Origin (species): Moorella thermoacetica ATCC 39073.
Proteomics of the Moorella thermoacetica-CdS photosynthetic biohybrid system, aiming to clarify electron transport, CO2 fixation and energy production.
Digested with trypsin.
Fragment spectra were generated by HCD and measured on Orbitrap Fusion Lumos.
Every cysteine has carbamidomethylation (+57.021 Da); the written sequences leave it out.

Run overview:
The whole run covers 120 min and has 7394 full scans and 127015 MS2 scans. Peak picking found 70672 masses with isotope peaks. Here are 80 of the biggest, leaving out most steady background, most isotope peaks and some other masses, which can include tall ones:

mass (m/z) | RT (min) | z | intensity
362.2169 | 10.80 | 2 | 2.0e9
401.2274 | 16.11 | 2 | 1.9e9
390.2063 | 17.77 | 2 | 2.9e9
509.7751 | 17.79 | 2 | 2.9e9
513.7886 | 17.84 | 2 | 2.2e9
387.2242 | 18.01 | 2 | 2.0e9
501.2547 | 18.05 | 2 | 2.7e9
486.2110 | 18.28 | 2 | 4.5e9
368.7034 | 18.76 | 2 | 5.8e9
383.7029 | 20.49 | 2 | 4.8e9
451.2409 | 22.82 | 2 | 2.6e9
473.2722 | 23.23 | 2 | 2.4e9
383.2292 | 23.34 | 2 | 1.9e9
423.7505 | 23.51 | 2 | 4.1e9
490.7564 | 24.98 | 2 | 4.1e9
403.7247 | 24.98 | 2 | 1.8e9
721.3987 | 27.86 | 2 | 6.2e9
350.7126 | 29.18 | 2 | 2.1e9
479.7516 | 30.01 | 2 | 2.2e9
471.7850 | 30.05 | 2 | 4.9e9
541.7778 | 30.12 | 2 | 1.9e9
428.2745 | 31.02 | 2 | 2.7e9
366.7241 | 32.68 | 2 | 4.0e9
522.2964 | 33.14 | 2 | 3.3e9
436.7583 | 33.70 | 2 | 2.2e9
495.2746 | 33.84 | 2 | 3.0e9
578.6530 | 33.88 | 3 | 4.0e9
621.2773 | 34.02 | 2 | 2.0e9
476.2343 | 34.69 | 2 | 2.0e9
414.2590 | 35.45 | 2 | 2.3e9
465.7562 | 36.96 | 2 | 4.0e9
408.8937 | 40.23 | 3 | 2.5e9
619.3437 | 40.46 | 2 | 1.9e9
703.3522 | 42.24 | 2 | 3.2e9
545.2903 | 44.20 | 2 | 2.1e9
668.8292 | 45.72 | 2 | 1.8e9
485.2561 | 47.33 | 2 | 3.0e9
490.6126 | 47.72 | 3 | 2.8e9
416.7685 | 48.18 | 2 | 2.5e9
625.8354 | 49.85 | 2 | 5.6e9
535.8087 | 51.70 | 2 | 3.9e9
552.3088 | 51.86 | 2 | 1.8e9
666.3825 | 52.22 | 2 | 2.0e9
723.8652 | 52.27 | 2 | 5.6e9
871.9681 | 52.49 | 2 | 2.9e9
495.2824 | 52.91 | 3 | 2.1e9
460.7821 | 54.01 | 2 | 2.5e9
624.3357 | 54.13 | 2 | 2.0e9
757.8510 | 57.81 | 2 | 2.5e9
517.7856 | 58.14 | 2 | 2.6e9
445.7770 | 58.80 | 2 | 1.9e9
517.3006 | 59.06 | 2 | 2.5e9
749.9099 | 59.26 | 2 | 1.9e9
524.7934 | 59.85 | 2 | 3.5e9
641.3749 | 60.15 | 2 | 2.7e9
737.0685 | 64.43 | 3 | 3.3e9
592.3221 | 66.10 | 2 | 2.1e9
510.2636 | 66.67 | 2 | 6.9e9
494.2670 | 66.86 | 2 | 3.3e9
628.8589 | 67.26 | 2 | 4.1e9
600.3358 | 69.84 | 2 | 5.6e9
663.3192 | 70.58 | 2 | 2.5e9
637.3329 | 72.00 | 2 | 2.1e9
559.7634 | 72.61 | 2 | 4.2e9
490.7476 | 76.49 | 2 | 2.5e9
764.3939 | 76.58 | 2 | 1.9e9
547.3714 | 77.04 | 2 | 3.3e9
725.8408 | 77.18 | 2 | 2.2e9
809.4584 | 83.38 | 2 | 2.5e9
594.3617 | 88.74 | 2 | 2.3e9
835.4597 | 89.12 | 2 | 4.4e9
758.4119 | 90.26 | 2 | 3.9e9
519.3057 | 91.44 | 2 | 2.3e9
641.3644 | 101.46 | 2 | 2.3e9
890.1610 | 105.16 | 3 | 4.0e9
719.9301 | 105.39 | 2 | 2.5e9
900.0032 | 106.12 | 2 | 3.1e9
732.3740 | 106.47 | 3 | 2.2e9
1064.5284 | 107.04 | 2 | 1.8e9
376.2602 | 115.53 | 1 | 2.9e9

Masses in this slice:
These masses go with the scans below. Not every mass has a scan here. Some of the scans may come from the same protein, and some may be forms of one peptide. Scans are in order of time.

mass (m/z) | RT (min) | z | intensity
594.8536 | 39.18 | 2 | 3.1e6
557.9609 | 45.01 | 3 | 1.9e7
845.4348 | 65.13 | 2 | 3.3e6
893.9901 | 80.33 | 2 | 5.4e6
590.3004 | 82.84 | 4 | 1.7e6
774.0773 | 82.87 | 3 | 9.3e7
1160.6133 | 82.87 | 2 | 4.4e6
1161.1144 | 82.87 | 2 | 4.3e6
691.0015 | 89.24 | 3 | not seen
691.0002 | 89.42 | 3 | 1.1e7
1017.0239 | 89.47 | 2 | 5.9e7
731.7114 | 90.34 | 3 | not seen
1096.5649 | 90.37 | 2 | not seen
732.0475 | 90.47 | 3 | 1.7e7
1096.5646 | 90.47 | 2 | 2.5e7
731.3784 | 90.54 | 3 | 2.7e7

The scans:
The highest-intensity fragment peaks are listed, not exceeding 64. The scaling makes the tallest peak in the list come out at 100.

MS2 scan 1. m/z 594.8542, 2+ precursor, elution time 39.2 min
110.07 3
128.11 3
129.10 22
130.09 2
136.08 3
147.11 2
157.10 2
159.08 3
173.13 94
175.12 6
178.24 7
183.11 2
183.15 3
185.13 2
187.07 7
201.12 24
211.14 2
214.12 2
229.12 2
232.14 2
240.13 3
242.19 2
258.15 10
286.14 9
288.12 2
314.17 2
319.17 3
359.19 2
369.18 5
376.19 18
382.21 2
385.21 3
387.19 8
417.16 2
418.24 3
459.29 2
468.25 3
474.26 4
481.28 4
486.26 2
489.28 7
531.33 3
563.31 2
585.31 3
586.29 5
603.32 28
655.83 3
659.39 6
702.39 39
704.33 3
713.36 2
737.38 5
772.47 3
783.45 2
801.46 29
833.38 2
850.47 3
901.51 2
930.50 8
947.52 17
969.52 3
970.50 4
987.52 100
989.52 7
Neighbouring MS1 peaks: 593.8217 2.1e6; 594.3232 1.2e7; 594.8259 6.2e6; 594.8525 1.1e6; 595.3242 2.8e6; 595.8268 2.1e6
Possible identities: {"LKPLYDAAGIK": 0.85}
Source protein: Aspartate-semialdehyde dehydrogenase (asd, Q2RJK9)
Peak assignments: [(129.10, "y1-H2O"), (130.09, "y1-NH3"), (136.08, "imm Y"), (147.11, "y1"), (242.19, "b2"), (459.29, "y5"), (474.26, "y9^2"), (737.38, "y7"), (783.45, "b7-H2O"), (801.46, "b7"), (850.47, "y8"), (930.50, "y9-NH3"), (947.52, "y9")]

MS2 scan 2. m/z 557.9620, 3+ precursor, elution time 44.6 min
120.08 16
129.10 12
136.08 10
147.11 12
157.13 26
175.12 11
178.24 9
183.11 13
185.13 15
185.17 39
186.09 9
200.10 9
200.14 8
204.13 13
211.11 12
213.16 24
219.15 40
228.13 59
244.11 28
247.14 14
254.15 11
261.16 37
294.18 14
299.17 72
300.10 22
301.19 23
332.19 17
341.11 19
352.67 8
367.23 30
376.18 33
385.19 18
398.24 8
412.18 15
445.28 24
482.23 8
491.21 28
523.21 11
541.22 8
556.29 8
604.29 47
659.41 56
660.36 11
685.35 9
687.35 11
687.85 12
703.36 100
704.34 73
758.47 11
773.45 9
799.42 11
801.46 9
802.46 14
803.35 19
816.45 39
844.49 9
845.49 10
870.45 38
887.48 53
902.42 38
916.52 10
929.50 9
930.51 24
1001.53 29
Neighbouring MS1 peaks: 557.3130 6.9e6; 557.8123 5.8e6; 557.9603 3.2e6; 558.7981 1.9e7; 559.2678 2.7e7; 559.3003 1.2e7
Possible identities: {"QAVSGAGQEAIDELRK": 0.50}
Source protein: Aspartate-semialdehyde dehydrogenase (asd, Q2RJK9), if the peptide is right
Peak assignments: [(129.10, "y1-H2O"), (147.11, "y1"), (200.10, "b2"), (200.14, "y3-NH3^2"), (299.17, "b3"), (660.36, "y5"), (687.35, "y13^2"), (773.45, "y6"), (844.49, "y7")]

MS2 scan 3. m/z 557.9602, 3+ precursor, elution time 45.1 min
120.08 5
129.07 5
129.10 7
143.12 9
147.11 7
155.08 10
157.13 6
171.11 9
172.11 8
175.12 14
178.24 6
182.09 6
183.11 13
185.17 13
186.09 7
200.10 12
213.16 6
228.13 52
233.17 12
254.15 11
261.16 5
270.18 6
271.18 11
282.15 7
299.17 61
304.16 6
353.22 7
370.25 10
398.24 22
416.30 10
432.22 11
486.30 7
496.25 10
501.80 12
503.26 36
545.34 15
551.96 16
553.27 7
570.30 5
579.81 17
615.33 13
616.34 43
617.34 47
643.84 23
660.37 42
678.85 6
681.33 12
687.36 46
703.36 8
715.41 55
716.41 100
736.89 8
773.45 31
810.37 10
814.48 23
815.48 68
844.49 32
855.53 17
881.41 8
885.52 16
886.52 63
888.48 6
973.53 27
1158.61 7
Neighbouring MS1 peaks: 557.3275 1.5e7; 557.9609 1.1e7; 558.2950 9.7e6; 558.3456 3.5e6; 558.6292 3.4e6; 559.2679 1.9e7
Possible identities: {"QAVSGAGQEAIDELRK": 0.99}
Source protein: Aspartate-semialdehyde dehydrogenase (asd, Q2RJK9)
Peak assignments: [(129.10, "y1-H2O"), (147.11, "y1"), (172.11, "a2"), (182.09, "b2-H2O"), (186.09, "GAG internal"), (200.10, "b2"), (271.18, "a3"), (282.15, "b3-NH3"), (299.17, "b3"), (416.30, "y3"), (496.25, "b6-H2O"), (545.34, "y4"), (551.96, "precursor-H2O^3"), (553.27, "b7-H2O"), (579.81, "y10^2"), (615.33, "y11^2"), (643.84, "y12^2"), (660.37, "y5"), (681.33, "b8-H2O"), (687.36, "y13^2"), (736.89, "y14^2"), (773.45, "y6"), (810.37, "b9-H2O"), (844.49, "y7"), (881.41, "b10-H2O"), (973.53, "y8"), (1158.61, "y10")]

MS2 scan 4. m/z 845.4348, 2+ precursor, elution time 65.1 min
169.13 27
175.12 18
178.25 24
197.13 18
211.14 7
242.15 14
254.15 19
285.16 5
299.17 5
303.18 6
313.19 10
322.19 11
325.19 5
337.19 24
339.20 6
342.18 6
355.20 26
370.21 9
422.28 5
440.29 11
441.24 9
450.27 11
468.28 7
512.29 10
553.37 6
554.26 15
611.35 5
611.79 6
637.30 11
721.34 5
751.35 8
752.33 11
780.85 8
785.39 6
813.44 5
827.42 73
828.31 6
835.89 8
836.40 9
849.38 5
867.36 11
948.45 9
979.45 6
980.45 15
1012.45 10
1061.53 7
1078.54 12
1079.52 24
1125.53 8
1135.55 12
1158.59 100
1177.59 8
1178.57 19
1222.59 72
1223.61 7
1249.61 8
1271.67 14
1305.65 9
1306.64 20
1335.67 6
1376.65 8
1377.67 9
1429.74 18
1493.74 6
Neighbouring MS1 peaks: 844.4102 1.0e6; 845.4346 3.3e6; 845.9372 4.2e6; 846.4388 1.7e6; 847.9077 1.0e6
Possible identities: {"AAVAAGAVVIDN[+0.9840]SNNFR": 0.90}
Source protein: Aspartate-semialdehyde dehydrogenase (asd, Q2RJK9)
Peak assignments: [(175.12, "y1"), (242.15, "b3"), (299.17, "VAAG internal"), (313.19, "b4"), (322.19, "y2"), (441.24, "b6"), (512.29, "b7"), (611.35, "b8"), (637.30, "y5"), (752.33, "y6"), (867.36, "y7"), (980.45, "y8"), (1079.52, "y9"), (1178.57, "y10"), (1249.61, "y11"), (1306.64, "y12"), (1377.67, "y13")]
Looks chimeric with: PVGTLPLYQAM[+15.9949]AEAGR, 2+, precursor 845.44. Ions: b2 197.13, b3 254.15, y3 303.18, b4 355.20, b5 468.28, y8 849.38, y9 1012.45, y11 1222.59, y12 1335.67, y14 1493.74

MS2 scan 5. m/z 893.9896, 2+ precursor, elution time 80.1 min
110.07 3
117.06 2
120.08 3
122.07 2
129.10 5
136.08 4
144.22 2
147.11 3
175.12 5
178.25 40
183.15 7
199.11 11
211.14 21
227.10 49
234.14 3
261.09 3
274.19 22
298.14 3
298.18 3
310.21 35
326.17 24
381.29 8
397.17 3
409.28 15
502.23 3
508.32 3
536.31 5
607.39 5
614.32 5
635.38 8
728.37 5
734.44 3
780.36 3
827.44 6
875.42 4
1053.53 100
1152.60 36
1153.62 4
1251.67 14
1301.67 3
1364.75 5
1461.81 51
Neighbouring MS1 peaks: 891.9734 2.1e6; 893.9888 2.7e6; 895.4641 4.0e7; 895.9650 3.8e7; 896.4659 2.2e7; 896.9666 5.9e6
Possible identities: {"PEVPLVVPEVNPQDVR": 0.99}
Source protein: Aspartate-semialdehyde dehydrogenase (asd, Q2RJK9)
Peak assignments: [(175.12, "y1"), (183.15, "PL-CO internal"), (199.11, "a2"), (211.14, "PL internal"), (227.10, "b2"), (274.19, "y2"), (298.18, "a3"), (310.21, "VPL internal"), (326.17, "b3"), (409.28, "VPLV internal"), (536.31, "b5"), (607.39, "a6"), (614.32, "y5"), (635.38, "b6"), (728.37, "y6"), (734.44, "b7"), (827.44, "y7"), (1053.53, "y9"), (1152.60, "y10"), (1251.67, "y11"), (1364.75, "y12"), (1461.81, "y13")]

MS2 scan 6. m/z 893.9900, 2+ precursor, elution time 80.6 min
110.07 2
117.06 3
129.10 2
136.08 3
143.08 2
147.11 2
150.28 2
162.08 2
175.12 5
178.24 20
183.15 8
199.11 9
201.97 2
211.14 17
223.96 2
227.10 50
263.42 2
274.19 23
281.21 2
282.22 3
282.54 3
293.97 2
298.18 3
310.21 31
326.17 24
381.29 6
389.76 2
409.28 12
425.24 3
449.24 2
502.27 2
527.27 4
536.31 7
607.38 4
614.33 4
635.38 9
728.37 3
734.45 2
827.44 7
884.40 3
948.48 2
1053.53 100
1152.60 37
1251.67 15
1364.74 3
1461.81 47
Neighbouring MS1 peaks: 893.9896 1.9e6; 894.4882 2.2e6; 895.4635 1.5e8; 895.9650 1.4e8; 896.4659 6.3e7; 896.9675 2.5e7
The same precursor as scan 5. Shared peaks include scan 5's y2, y5, y6, y7, y9, y10, y11 and y13.
Possible identities: {"PEVPLVVPEVNPQDVR": 0.99}
Source protein: Aspartate-semialdehyde dehydrogenase (asd, Q2RJK9)
Peak assignments: [(175.12, "y1"), (183.15, "PL-CO internal"), (199.11, "a2"), (211.14, "PL internal"), (227.10, "b2"), (274.19, "y2"), (298.18, "a3"), (310.21, "VPL internal"), (326.17, "b3"), (409.28, "VPLV internal"), (425.24, "VVPE internal"), (527.27, "y9^2"), (536.31, "b5"), (607.38, "a6"), (614.33, "y5"), (635.38, "b6"), (728.37, "y6"), (734.45, "b7"), (827.44, "y7"), (1053.53, "y9"), (1152.60, "y10"), (1251.67, "y11"), (1461.81, "y13")]

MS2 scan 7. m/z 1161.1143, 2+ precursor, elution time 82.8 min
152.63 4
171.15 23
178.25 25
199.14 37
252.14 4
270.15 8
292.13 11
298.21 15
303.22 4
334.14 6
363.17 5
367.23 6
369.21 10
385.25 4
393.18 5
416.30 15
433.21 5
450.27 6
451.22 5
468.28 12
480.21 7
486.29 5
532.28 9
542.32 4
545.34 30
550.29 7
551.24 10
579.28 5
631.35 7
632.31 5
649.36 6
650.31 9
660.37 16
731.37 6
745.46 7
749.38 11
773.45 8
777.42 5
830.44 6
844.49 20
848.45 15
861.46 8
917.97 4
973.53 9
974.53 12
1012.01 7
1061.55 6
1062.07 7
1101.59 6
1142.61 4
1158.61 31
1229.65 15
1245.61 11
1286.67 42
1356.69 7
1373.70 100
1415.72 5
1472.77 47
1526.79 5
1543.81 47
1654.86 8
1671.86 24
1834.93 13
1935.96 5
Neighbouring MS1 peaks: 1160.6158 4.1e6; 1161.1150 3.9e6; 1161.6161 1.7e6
Possible identities: {"VVVSTYQAVSGAGQEAIDELRK with an M+1 precursor": 0.99}
Source protein: Aspartate-semialdehyde dehydrogenase (asd, Q2RJK9)
Peak assignments: [(171.15, "a2"), (199.14, "b2"), (292.13, "YQ internal"), (298.21, "b3"), (303.22, "y2"), (363.17, "YQA internal"), (367.23, "b4-H2O"), (385.25, "b4"), (393.18, "TYQ internal"), (416.30, "y3"), (451.22, "VSTY internal"), (468.28, "b5-H2O"), (480.21, "STYQ internal"), (486.29, "b5"), (545.34, "y4"), (631.35, "b6-H2O"), (649.36, "b6"), (660.37, "y5"), (773.45, "y6"), (777.42, "b7"), (830.44, "b8-H2O"), (844.49, "y7"), (848.45, "b8"), (917.97, "y17^2"), (973.53, "y8"), (974.53, "y8 13C"), (1012.01, "y19^2"), (1061.55, "y20^2"), (1101.59, "y9"), (1158.61, "y10"), (1229.65, "y11"), (1286.67, "y12"), (1356.69, "y13-NH3"), (1373.70, "y13"), (1472.77, "y14"), (1526.79, "y15-NH3"), (1543.81, "y15"), (1654.86, "y16-NH3"), (1671.86, "y16"), (1834.93, "y17"), (1935.96, "y18")]

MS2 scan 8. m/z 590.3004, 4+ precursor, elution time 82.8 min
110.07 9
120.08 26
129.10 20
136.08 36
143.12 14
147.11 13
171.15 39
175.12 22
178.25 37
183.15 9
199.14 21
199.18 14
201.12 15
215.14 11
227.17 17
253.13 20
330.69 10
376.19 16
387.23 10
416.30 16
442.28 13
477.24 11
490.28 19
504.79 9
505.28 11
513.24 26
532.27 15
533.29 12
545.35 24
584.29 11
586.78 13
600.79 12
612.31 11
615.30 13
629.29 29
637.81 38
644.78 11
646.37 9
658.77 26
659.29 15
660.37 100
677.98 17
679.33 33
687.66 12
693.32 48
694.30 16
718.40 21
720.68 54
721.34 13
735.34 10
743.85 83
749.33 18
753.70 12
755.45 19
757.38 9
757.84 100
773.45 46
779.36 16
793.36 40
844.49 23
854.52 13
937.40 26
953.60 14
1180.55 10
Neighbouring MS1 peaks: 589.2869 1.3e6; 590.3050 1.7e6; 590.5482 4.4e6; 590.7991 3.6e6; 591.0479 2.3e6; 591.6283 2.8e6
Possible identities: {"VVVSTYQAVSGAGQEAIDELRK with a potassium ion in place of a proton (+37.956 Da); the site is not settled": 0.40}
Source protein: Aspartate-semialdehyde dehydrogenase (asd, Q2RJK9), if the peptide is right
Peak assignments: [(129.10, "y1-H2O"), (136.08, "imm Y"), (147.11, "y1"), (171.15, "a2"), (199.14, "b2"), (330.69, "y5^2"), (387.23, "y6^2"), (416.30, "y3"), (545.35, "y4"), (660.37, "y5"), (687.66, "y19^3"), (720.68, "y20^3"), (753.70, "y21^3"), (755.45, "y6-H2O"), (773.45, "y6"), (844.49, "y7")]

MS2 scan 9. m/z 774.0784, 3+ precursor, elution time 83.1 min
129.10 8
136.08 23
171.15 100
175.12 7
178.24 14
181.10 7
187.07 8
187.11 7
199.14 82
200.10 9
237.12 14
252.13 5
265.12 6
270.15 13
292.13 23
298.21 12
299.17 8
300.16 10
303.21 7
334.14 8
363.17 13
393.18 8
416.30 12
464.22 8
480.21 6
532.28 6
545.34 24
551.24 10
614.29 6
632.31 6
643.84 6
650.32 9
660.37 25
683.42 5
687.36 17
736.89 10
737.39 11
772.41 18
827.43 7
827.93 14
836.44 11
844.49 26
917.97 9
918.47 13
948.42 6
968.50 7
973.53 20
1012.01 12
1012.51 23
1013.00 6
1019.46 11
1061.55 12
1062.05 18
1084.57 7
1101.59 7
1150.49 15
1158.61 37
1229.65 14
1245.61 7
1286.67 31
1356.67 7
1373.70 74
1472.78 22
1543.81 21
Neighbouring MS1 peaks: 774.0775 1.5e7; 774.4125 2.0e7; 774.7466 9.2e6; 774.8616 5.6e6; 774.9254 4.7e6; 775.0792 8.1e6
Compared with scan 3, this peptide measures about 648.35 Da heavier. Shared peaks include scan 3's y4, y5, y7, y8, y10, y12^2, y13^2 and y14^2.
Possible identities: {"VVVSTYQAVSGAGQEAIDELRK": 0.99}
Source protein: Aspartate-semialdehyde dehydrogenase (asd, Q2RJK9)
Peak assignments: [(129.10, "y1-H2O"), (136.08, "imm Y"), (171.15, "a2"), (187.11, "VS internal"), (199.14, "b2"), (200.10, "QA internal"), (237.12, "TY-CO internal"), (265.12, "TY internal"), (292.13, "YQ internal"), (298.21, "b3"), (299.17, "QAV internal"), (303.21, "y2"), (363.17, "YQA internal"), (393.18, "TYQ internal"), (416.30, "y3"), (464.22, "TYQA internal"), (480.21, "STYQ internal"), (545.34, "y4"), (643.84, "y12^2"), (660.37, "y5"), (687.36, "y13^2"), (736.89, "y14^2"), (737.39, "y14^2 13C"), (772.41, "y15^2"), (827.43, "y16-H2O^2"), (827.93, "y16-NH3^2"), (836.44, "y16^2"), (844.49, "y7"), (917.97, "y17^2"), (918.47, "y17^2 13C"), (968.50, "y18^2"), (973.53, "y8"), (1012.01, "y19^2"), (1012.51, "y19^2 13C"), (1061.55, "y20^2"), (1062.05, "y20^2 13C"), (1084.57, "y9-NH3"), (1101.59, "y9"), (1158.61, "y10"), (1229.65, "y11"), (1286.67, "y12"), (1356.67, "y13-NH3"), (1373.70, "y13"), (1472.78, "y14"), (1543.81, "y15")]
Looks chimeric with: DALVMAQQAADEMR, 2+, precursor 774.86. Ions: y1 175.12, b2 187.07, b3 300.16, y8 948.42, y9 1019.46, y10 1150.49

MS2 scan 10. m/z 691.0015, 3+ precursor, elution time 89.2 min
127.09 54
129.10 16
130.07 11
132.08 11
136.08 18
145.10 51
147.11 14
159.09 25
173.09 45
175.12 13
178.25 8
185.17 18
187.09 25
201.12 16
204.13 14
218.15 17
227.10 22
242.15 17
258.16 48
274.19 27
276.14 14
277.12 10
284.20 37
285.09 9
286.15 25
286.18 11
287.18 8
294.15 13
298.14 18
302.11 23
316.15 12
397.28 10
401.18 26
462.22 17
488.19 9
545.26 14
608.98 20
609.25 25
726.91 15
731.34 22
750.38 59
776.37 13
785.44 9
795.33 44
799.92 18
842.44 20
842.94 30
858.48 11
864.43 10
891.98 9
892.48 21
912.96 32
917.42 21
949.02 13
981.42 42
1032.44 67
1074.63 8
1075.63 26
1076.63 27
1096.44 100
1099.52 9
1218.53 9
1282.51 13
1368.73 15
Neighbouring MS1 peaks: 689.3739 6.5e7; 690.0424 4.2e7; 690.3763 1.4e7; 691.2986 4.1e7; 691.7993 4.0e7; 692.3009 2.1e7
Possible identities: {"MDPEVPLVVPEVNPQDVR with a calcium ion in place of two protons (+37.947 Da); the site is not settled": 0.40}
Source protein: Aspartate-semialdehyde dehydrogenase (asd, Q2RJK9), if the peptide is right
Peak assignments: [(175.12, "y1"), (274.19, "y2"), (608.98, "y16^3"), (750.38, "y13^2"), (799.92, "y14^2"), (864.43, "y15^2"), (912.96, "y16^2")]

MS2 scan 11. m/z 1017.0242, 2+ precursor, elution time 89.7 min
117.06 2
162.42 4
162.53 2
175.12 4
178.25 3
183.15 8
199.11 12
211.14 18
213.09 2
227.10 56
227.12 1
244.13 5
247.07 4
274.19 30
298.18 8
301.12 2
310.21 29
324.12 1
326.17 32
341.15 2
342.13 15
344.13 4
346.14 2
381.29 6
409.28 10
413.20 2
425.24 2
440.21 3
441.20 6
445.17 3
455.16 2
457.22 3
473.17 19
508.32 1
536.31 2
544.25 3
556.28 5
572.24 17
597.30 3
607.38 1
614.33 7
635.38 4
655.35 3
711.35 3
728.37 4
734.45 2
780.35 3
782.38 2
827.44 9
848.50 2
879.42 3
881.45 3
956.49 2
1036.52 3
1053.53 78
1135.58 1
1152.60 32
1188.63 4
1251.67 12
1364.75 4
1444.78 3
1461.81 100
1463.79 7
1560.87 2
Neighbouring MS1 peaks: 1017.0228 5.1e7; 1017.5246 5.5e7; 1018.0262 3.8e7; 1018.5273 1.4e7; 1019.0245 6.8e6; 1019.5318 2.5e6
Against scan 6, this peptide measures about 246.07 Da heavier. Shared peaks include scan 6's y2, y5, y6, y7, y9, y10, y11 and y13. Moved by the same mass: that scan's b2 to 473.17 (b4 here), b3 to 572.24 (b5 here), b5 to 782.38 (b7 here), b6 to 881.45 (b8 here).
Possible identities: {"MDPEVPLVVPEVNPQDVR": 0.99}
Source protein: Aspartate-semialdehyde dehydrogenase (asd, Q2RJK9)
Peak assignments: [(175.12, "y1"), (183.15, "PL-CO internal"), (199.11, "PE-CO internal"), (211.14, "PL internal"), (213.09, "DP internal"), (227.10, "PE internal"), (247.07, "b2"), (274.19, "y2"), (310.21, "VPL internal"), (324.12, "DPE-H2O internal"), (326.17, "PEV internal"), (341.15, "PQD internal"), (342.13, "DPE internal"), (344.13, "b3"), (409.28, "VPLV internal"), (425.24, "VVPE internal"), (440.21, "PEVN internal"), (441.20, "DPEV internal"), (445.17, "a4"), (455.16, "b4-H2O"), (473.17, "b4"), (536.31, "PEVPL internal"), (544.25, "a5"), (572.24, "b5"), (597.30, "y5-NH3"), (614.33, "y5"), (635.38, "PEVPLV internal"), (711.35, "y6-NH3"), (728.37, "y6"), (782.38, "b7"), (827.44, "y7"), (881.45, "b8"), (956.49, "y8"), (1036.52, "y9-NH3"), (1053.53, "y9"), (1135.58, "y10-NH3"), (1152.60, "y10"), (1251.67, "y11"), (1364.75, "y12"), (1444.78, "y13-NH3"), (1461.81, "y13"), (1560.87, "y14")]

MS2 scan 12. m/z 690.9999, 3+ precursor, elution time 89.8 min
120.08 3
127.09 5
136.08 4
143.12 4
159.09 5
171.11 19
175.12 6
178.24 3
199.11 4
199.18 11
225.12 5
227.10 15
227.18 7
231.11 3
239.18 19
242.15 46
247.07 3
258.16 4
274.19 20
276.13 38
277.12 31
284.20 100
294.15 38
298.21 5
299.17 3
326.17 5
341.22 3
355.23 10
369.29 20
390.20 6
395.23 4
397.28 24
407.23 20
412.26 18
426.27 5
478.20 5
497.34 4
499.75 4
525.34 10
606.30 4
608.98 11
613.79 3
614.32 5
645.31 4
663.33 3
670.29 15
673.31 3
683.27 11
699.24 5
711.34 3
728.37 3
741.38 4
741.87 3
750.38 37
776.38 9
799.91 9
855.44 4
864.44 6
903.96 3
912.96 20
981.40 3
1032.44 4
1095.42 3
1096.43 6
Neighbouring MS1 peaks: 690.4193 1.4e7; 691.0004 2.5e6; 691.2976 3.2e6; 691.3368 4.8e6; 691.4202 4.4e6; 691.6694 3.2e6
Compared with scan 11, this peptide measures about 37.94 Da heavier. The peaks in common include scan 11's b2, y1, y2, y5 and y6.
Possible identities: {"MDPEVPLVVPEVNPQDVR with a calcium ion in place of two protons (+37.947 Da); the site is not settled": 0.90}
Source protein: Aspartate-semialdehyde dehydrogenase (asd, Q2RJK9)
Peak assignments: [(175.12, "y1"), (247.07, "b2"), (274.19, "y2"), (608.98, "y16^3"), (614.32, "y5"), (645.31, "y11^2"), (711.34, "y6-NH3"), (728.37, "y6"), (741.38, "y13-H2O^2"), (741.87, "y13-NH3^2"), (750.38, "y13^2"), (799.91, "y14^2"), (855.44, "y15-H2O^2"), (864.44, "y15^2"), (903.96, "y16-H2O^2"), (912.96, "y16^2")]

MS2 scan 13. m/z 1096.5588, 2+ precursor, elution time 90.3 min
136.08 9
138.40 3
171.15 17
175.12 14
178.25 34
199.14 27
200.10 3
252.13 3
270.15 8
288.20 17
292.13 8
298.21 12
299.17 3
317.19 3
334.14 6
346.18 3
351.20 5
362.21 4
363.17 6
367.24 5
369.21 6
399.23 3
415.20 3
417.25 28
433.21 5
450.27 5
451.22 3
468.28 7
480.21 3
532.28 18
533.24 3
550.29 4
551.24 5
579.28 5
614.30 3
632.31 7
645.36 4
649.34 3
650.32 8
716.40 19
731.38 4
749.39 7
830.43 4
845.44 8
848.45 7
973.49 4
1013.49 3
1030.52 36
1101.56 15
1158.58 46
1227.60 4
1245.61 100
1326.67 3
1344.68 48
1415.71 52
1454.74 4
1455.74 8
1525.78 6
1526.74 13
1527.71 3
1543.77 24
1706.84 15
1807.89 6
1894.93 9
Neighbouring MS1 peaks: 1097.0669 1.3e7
Relative to scan 9, this peptide measures about 128.11 Da lighter. Shared peaks include that scan's b2 and b3. Shifted by that mass: that scan's y8 to 845.44 (y7 here), y9 to 973.49 (y8 here), y10 to 1030.52 (y9 here), y11 to 1101.56 (y10 here), y12 to 1158.58 (y11 here).
Possible identities: {"VVVSTYQAVSGAGQEAIDELR": 0.90}
Source protein: Aspartate-semialdehyde dehydrogenase (asd, Q2RJK9)
Peak assignments: [(136.08, "imm Y"), (171.15, "a2"), (175.12, "y1"), (199.14, "b2"), (200.10, "QA internal"), (288.20, "y2"), (292.13, "YQ internal"), (298.21, "b3"), (299.17, "QAV internal"), (363.17, "YQA internal"), (367.24, "b4-H2O"), (399.23, "y3-H2O"), (417.25, "y3"), (468.28, "b5-H2O"), (480.21, "STYQ internal"), (532.28, "y4"), (614.30, "y12-H2O^2"), (645.36, "y5"), (716.40, "y6"), (830.43, "b8-H2O"), (845.44, "y7"), (848.45, "b8"), (973.49, "y8"), (1013.49, "y9-NH3"), (1030.52, "y9"), (1101.56, "y10"), (1158.58, "y11"), (1227.60, "y12-H2O"), (1245.61, "y12"), (1326.67, "y13-H2O"), (1344.68, "y13"), (1415.71, "y14"), (1526.74, "y15-NH3"), (1543.77, "y15"), (1706.84, "y16"), (1807.89, "y17"), (1894.93, "y18")]

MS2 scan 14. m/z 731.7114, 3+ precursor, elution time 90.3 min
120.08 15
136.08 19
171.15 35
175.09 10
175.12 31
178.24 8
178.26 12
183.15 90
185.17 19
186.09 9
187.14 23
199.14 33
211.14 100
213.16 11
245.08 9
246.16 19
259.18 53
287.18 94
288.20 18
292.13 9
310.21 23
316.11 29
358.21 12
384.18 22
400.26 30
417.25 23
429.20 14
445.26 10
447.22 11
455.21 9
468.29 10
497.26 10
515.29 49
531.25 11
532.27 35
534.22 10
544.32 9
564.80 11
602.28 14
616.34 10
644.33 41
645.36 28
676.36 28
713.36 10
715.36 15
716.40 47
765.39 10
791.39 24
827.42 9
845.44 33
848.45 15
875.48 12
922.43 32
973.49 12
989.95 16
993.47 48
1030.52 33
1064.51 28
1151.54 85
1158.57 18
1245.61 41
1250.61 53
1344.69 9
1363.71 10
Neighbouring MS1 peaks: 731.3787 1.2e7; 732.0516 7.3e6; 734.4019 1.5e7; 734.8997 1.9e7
Possible identities: {"VVVSTYQAVSGAGQEAIDELR with an M+1 precursor": 0.99}
Source protein: Aspartate-semialdehyde dehydrogenase (asd, Q2RJK9)
Peak assignments: [(136.08, "imm Y"), (171.15, "a2"), (175.12, "y1"), (186.09, "GAG internal"), (199.14, "b2"), (288.20, "y2"), (417.25, "y3"), (429.20, "EAID internal"), (468.29, "b5-H2O"), (532.27, "y4"), (645.36, "y5"), (716.40, "y6"), (827.42, "y7-H2O"), (845.44, "y7"), (848.45, "b8"), (973.49, "y8"), (1030.52, "y9"), (1158.57, "y11"), (1245.61, "y12"), (1344.69, "y13")]

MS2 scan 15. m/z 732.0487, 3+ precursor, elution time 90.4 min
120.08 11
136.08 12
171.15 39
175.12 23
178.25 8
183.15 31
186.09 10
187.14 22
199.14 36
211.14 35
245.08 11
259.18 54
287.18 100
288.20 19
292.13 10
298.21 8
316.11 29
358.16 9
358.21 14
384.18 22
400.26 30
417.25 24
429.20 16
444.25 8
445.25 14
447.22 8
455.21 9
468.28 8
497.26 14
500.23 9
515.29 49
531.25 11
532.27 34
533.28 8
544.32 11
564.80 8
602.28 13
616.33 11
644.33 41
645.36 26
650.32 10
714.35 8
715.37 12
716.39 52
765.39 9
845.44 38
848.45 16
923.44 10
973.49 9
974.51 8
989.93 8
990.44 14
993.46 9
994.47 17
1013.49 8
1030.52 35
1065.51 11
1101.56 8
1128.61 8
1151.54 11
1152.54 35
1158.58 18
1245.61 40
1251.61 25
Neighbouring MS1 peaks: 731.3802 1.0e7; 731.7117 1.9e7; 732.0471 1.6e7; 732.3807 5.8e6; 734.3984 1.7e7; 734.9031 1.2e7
Possible identities: {"VVVSTYQAVSGAGQEAIDELR with an M+2 precursor": 0.99}
Source protein: Aspartate-semialdehyde dehydrogenase (asd, Q2RJK9)
Peak assignments: [(136.08, "imm Y"), (171.15, "a2"), (175.12, "y1"), (186.09, "GAG internal"), (199.14, "b2"), (288.20, "y2"), (298.21, "b3"), (358.16, "IDE internal"), (417.25, "y3"), (429.20, "EAID internal"), (468.28, "b5-H2O"), (532.27, "y4"), (645.36, "y5"), (716.39, "y6"), (845.44, "y7"), (848.45, "b8"), (973.49, "y8"), (1013.49, "y9-NH3"), (1030.52, "y9"), (1101.56, "y10"), (1158.58, "y11"), (1245.61, "y12")]

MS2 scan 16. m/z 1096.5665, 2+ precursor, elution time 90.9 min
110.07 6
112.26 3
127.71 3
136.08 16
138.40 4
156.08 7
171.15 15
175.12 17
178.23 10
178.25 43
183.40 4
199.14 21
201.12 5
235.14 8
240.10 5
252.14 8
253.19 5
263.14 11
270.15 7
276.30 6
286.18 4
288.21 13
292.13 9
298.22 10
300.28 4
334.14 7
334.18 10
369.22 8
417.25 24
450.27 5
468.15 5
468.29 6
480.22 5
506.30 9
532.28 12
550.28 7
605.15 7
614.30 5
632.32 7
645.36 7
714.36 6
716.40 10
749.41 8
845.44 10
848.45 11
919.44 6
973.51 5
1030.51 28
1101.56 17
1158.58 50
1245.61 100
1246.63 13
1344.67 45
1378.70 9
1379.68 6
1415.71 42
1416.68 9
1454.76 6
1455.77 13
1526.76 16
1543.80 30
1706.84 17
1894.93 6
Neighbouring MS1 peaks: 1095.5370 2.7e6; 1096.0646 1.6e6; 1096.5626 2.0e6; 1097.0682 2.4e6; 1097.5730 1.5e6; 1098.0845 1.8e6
The same precursor as scan 13. Shared peaks include scan 13's y10, y11, y12, y13, y14, y15, y16 and y18.
Possible identities: {"VVVSTYQAVSGAGQEAIDELR": 0.99}
Source protein: Aspartate-semialdehyde dehydrogenase (asd, Q2RJK9)
Peak assignments: [(136.08, "imm Y"), (171.15, "a2"), (175.12, "y1"), (199.14, "b2"), (286.18, "VVS internal"), (288.21, "y2"), (292.13, "YQ internal"), (298.22, "b3"), (417.25, "y3"), (468.29, "b5-H2O"), (532.28, "y4"), (614.30, "y12-H2O^2"), (645.36, "y5"), (716.40, "y6"), (845.44, "y7"), (848.45, "b8"), (973.51, "y8"), (1030.51, "y9"), (1101.56, "y10"), (1158.58, "y11"), (1245.61, "y12"), (1344.67, "y13"), (1415.71, "y14"), (1526.76, "y15-NH3"), (1543.80, "y15"), (1706.84, "y16"), (1894.93, "y18")]

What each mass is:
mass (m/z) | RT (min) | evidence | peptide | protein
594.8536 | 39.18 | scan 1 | LKPLYDAAGIK | asd
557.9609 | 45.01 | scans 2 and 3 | QAVSGAGQEAIDELRK | asd
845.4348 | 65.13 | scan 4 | AAVAAGAVVIDN[+0.9840]SNNFR | asd
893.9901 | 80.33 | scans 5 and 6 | PEVPLVVPEVNPQDVR | asd
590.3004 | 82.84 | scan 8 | VVVSTYQAVSGAGQEAIDELRK, carrying a potassium ion in place of a proton (+37.956 Da) at an undetermined site (only a guess) | asd, if the peptide is right
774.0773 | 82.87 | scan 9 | VVVSTYQAVSGAGQEAIDELRK | asd
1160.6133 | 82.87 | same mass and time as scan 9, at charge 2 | VVVSTYQAVSGAGQEAIDELRK | asd
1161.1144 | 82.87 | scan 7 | VVVSTYQAVSGAGQEAIDELRK with an M+1 precursor | asd
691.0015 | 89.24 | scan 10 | MDPEVPLVVPEVNPQDVR with a calcium ion in place of two protons (+37.947 Da) (unlocalised) (only a guess) | asd, if the peptide is right
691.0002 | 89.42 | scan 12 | MDPEVPLVVPEVNPQDVR, carrying a calcium ion in place of two protons (+37.947 Da) at an undetermined site | asd
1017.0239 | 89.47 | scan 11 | MDPEVPLVVPEVNPQDVR | asd
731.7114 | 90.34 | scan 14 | VVVSTYQAVSGAGQEAIDELR with an M+1 precursor | asd
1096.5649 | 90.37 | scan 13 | VVVSTYQAVSGAGQEAIDELR | asd
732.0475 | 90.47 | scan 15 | VVVSTYQAVSGAGQEAIDELR with an M+2 precursor | asd
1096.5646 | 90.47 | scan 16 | VVVSTYQAVSGAGQEAIDELR | asd
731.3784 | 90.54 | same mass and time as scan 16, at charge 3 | VVVSTYQAVSGAGQEAIDELR | asd

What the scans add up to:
- Scans 1, 3, 4, 5, 6, 7, 9, 11, 12, 13, 14, 15 and 16: 7 peptides of Aspartate-semialdehyde dehydrogenase (asd, Q2RJK9). These scans cover residues 82-116, 136-146 and 148-169 of its 335 residues. Scans 2, 8 and 10 may belong here too.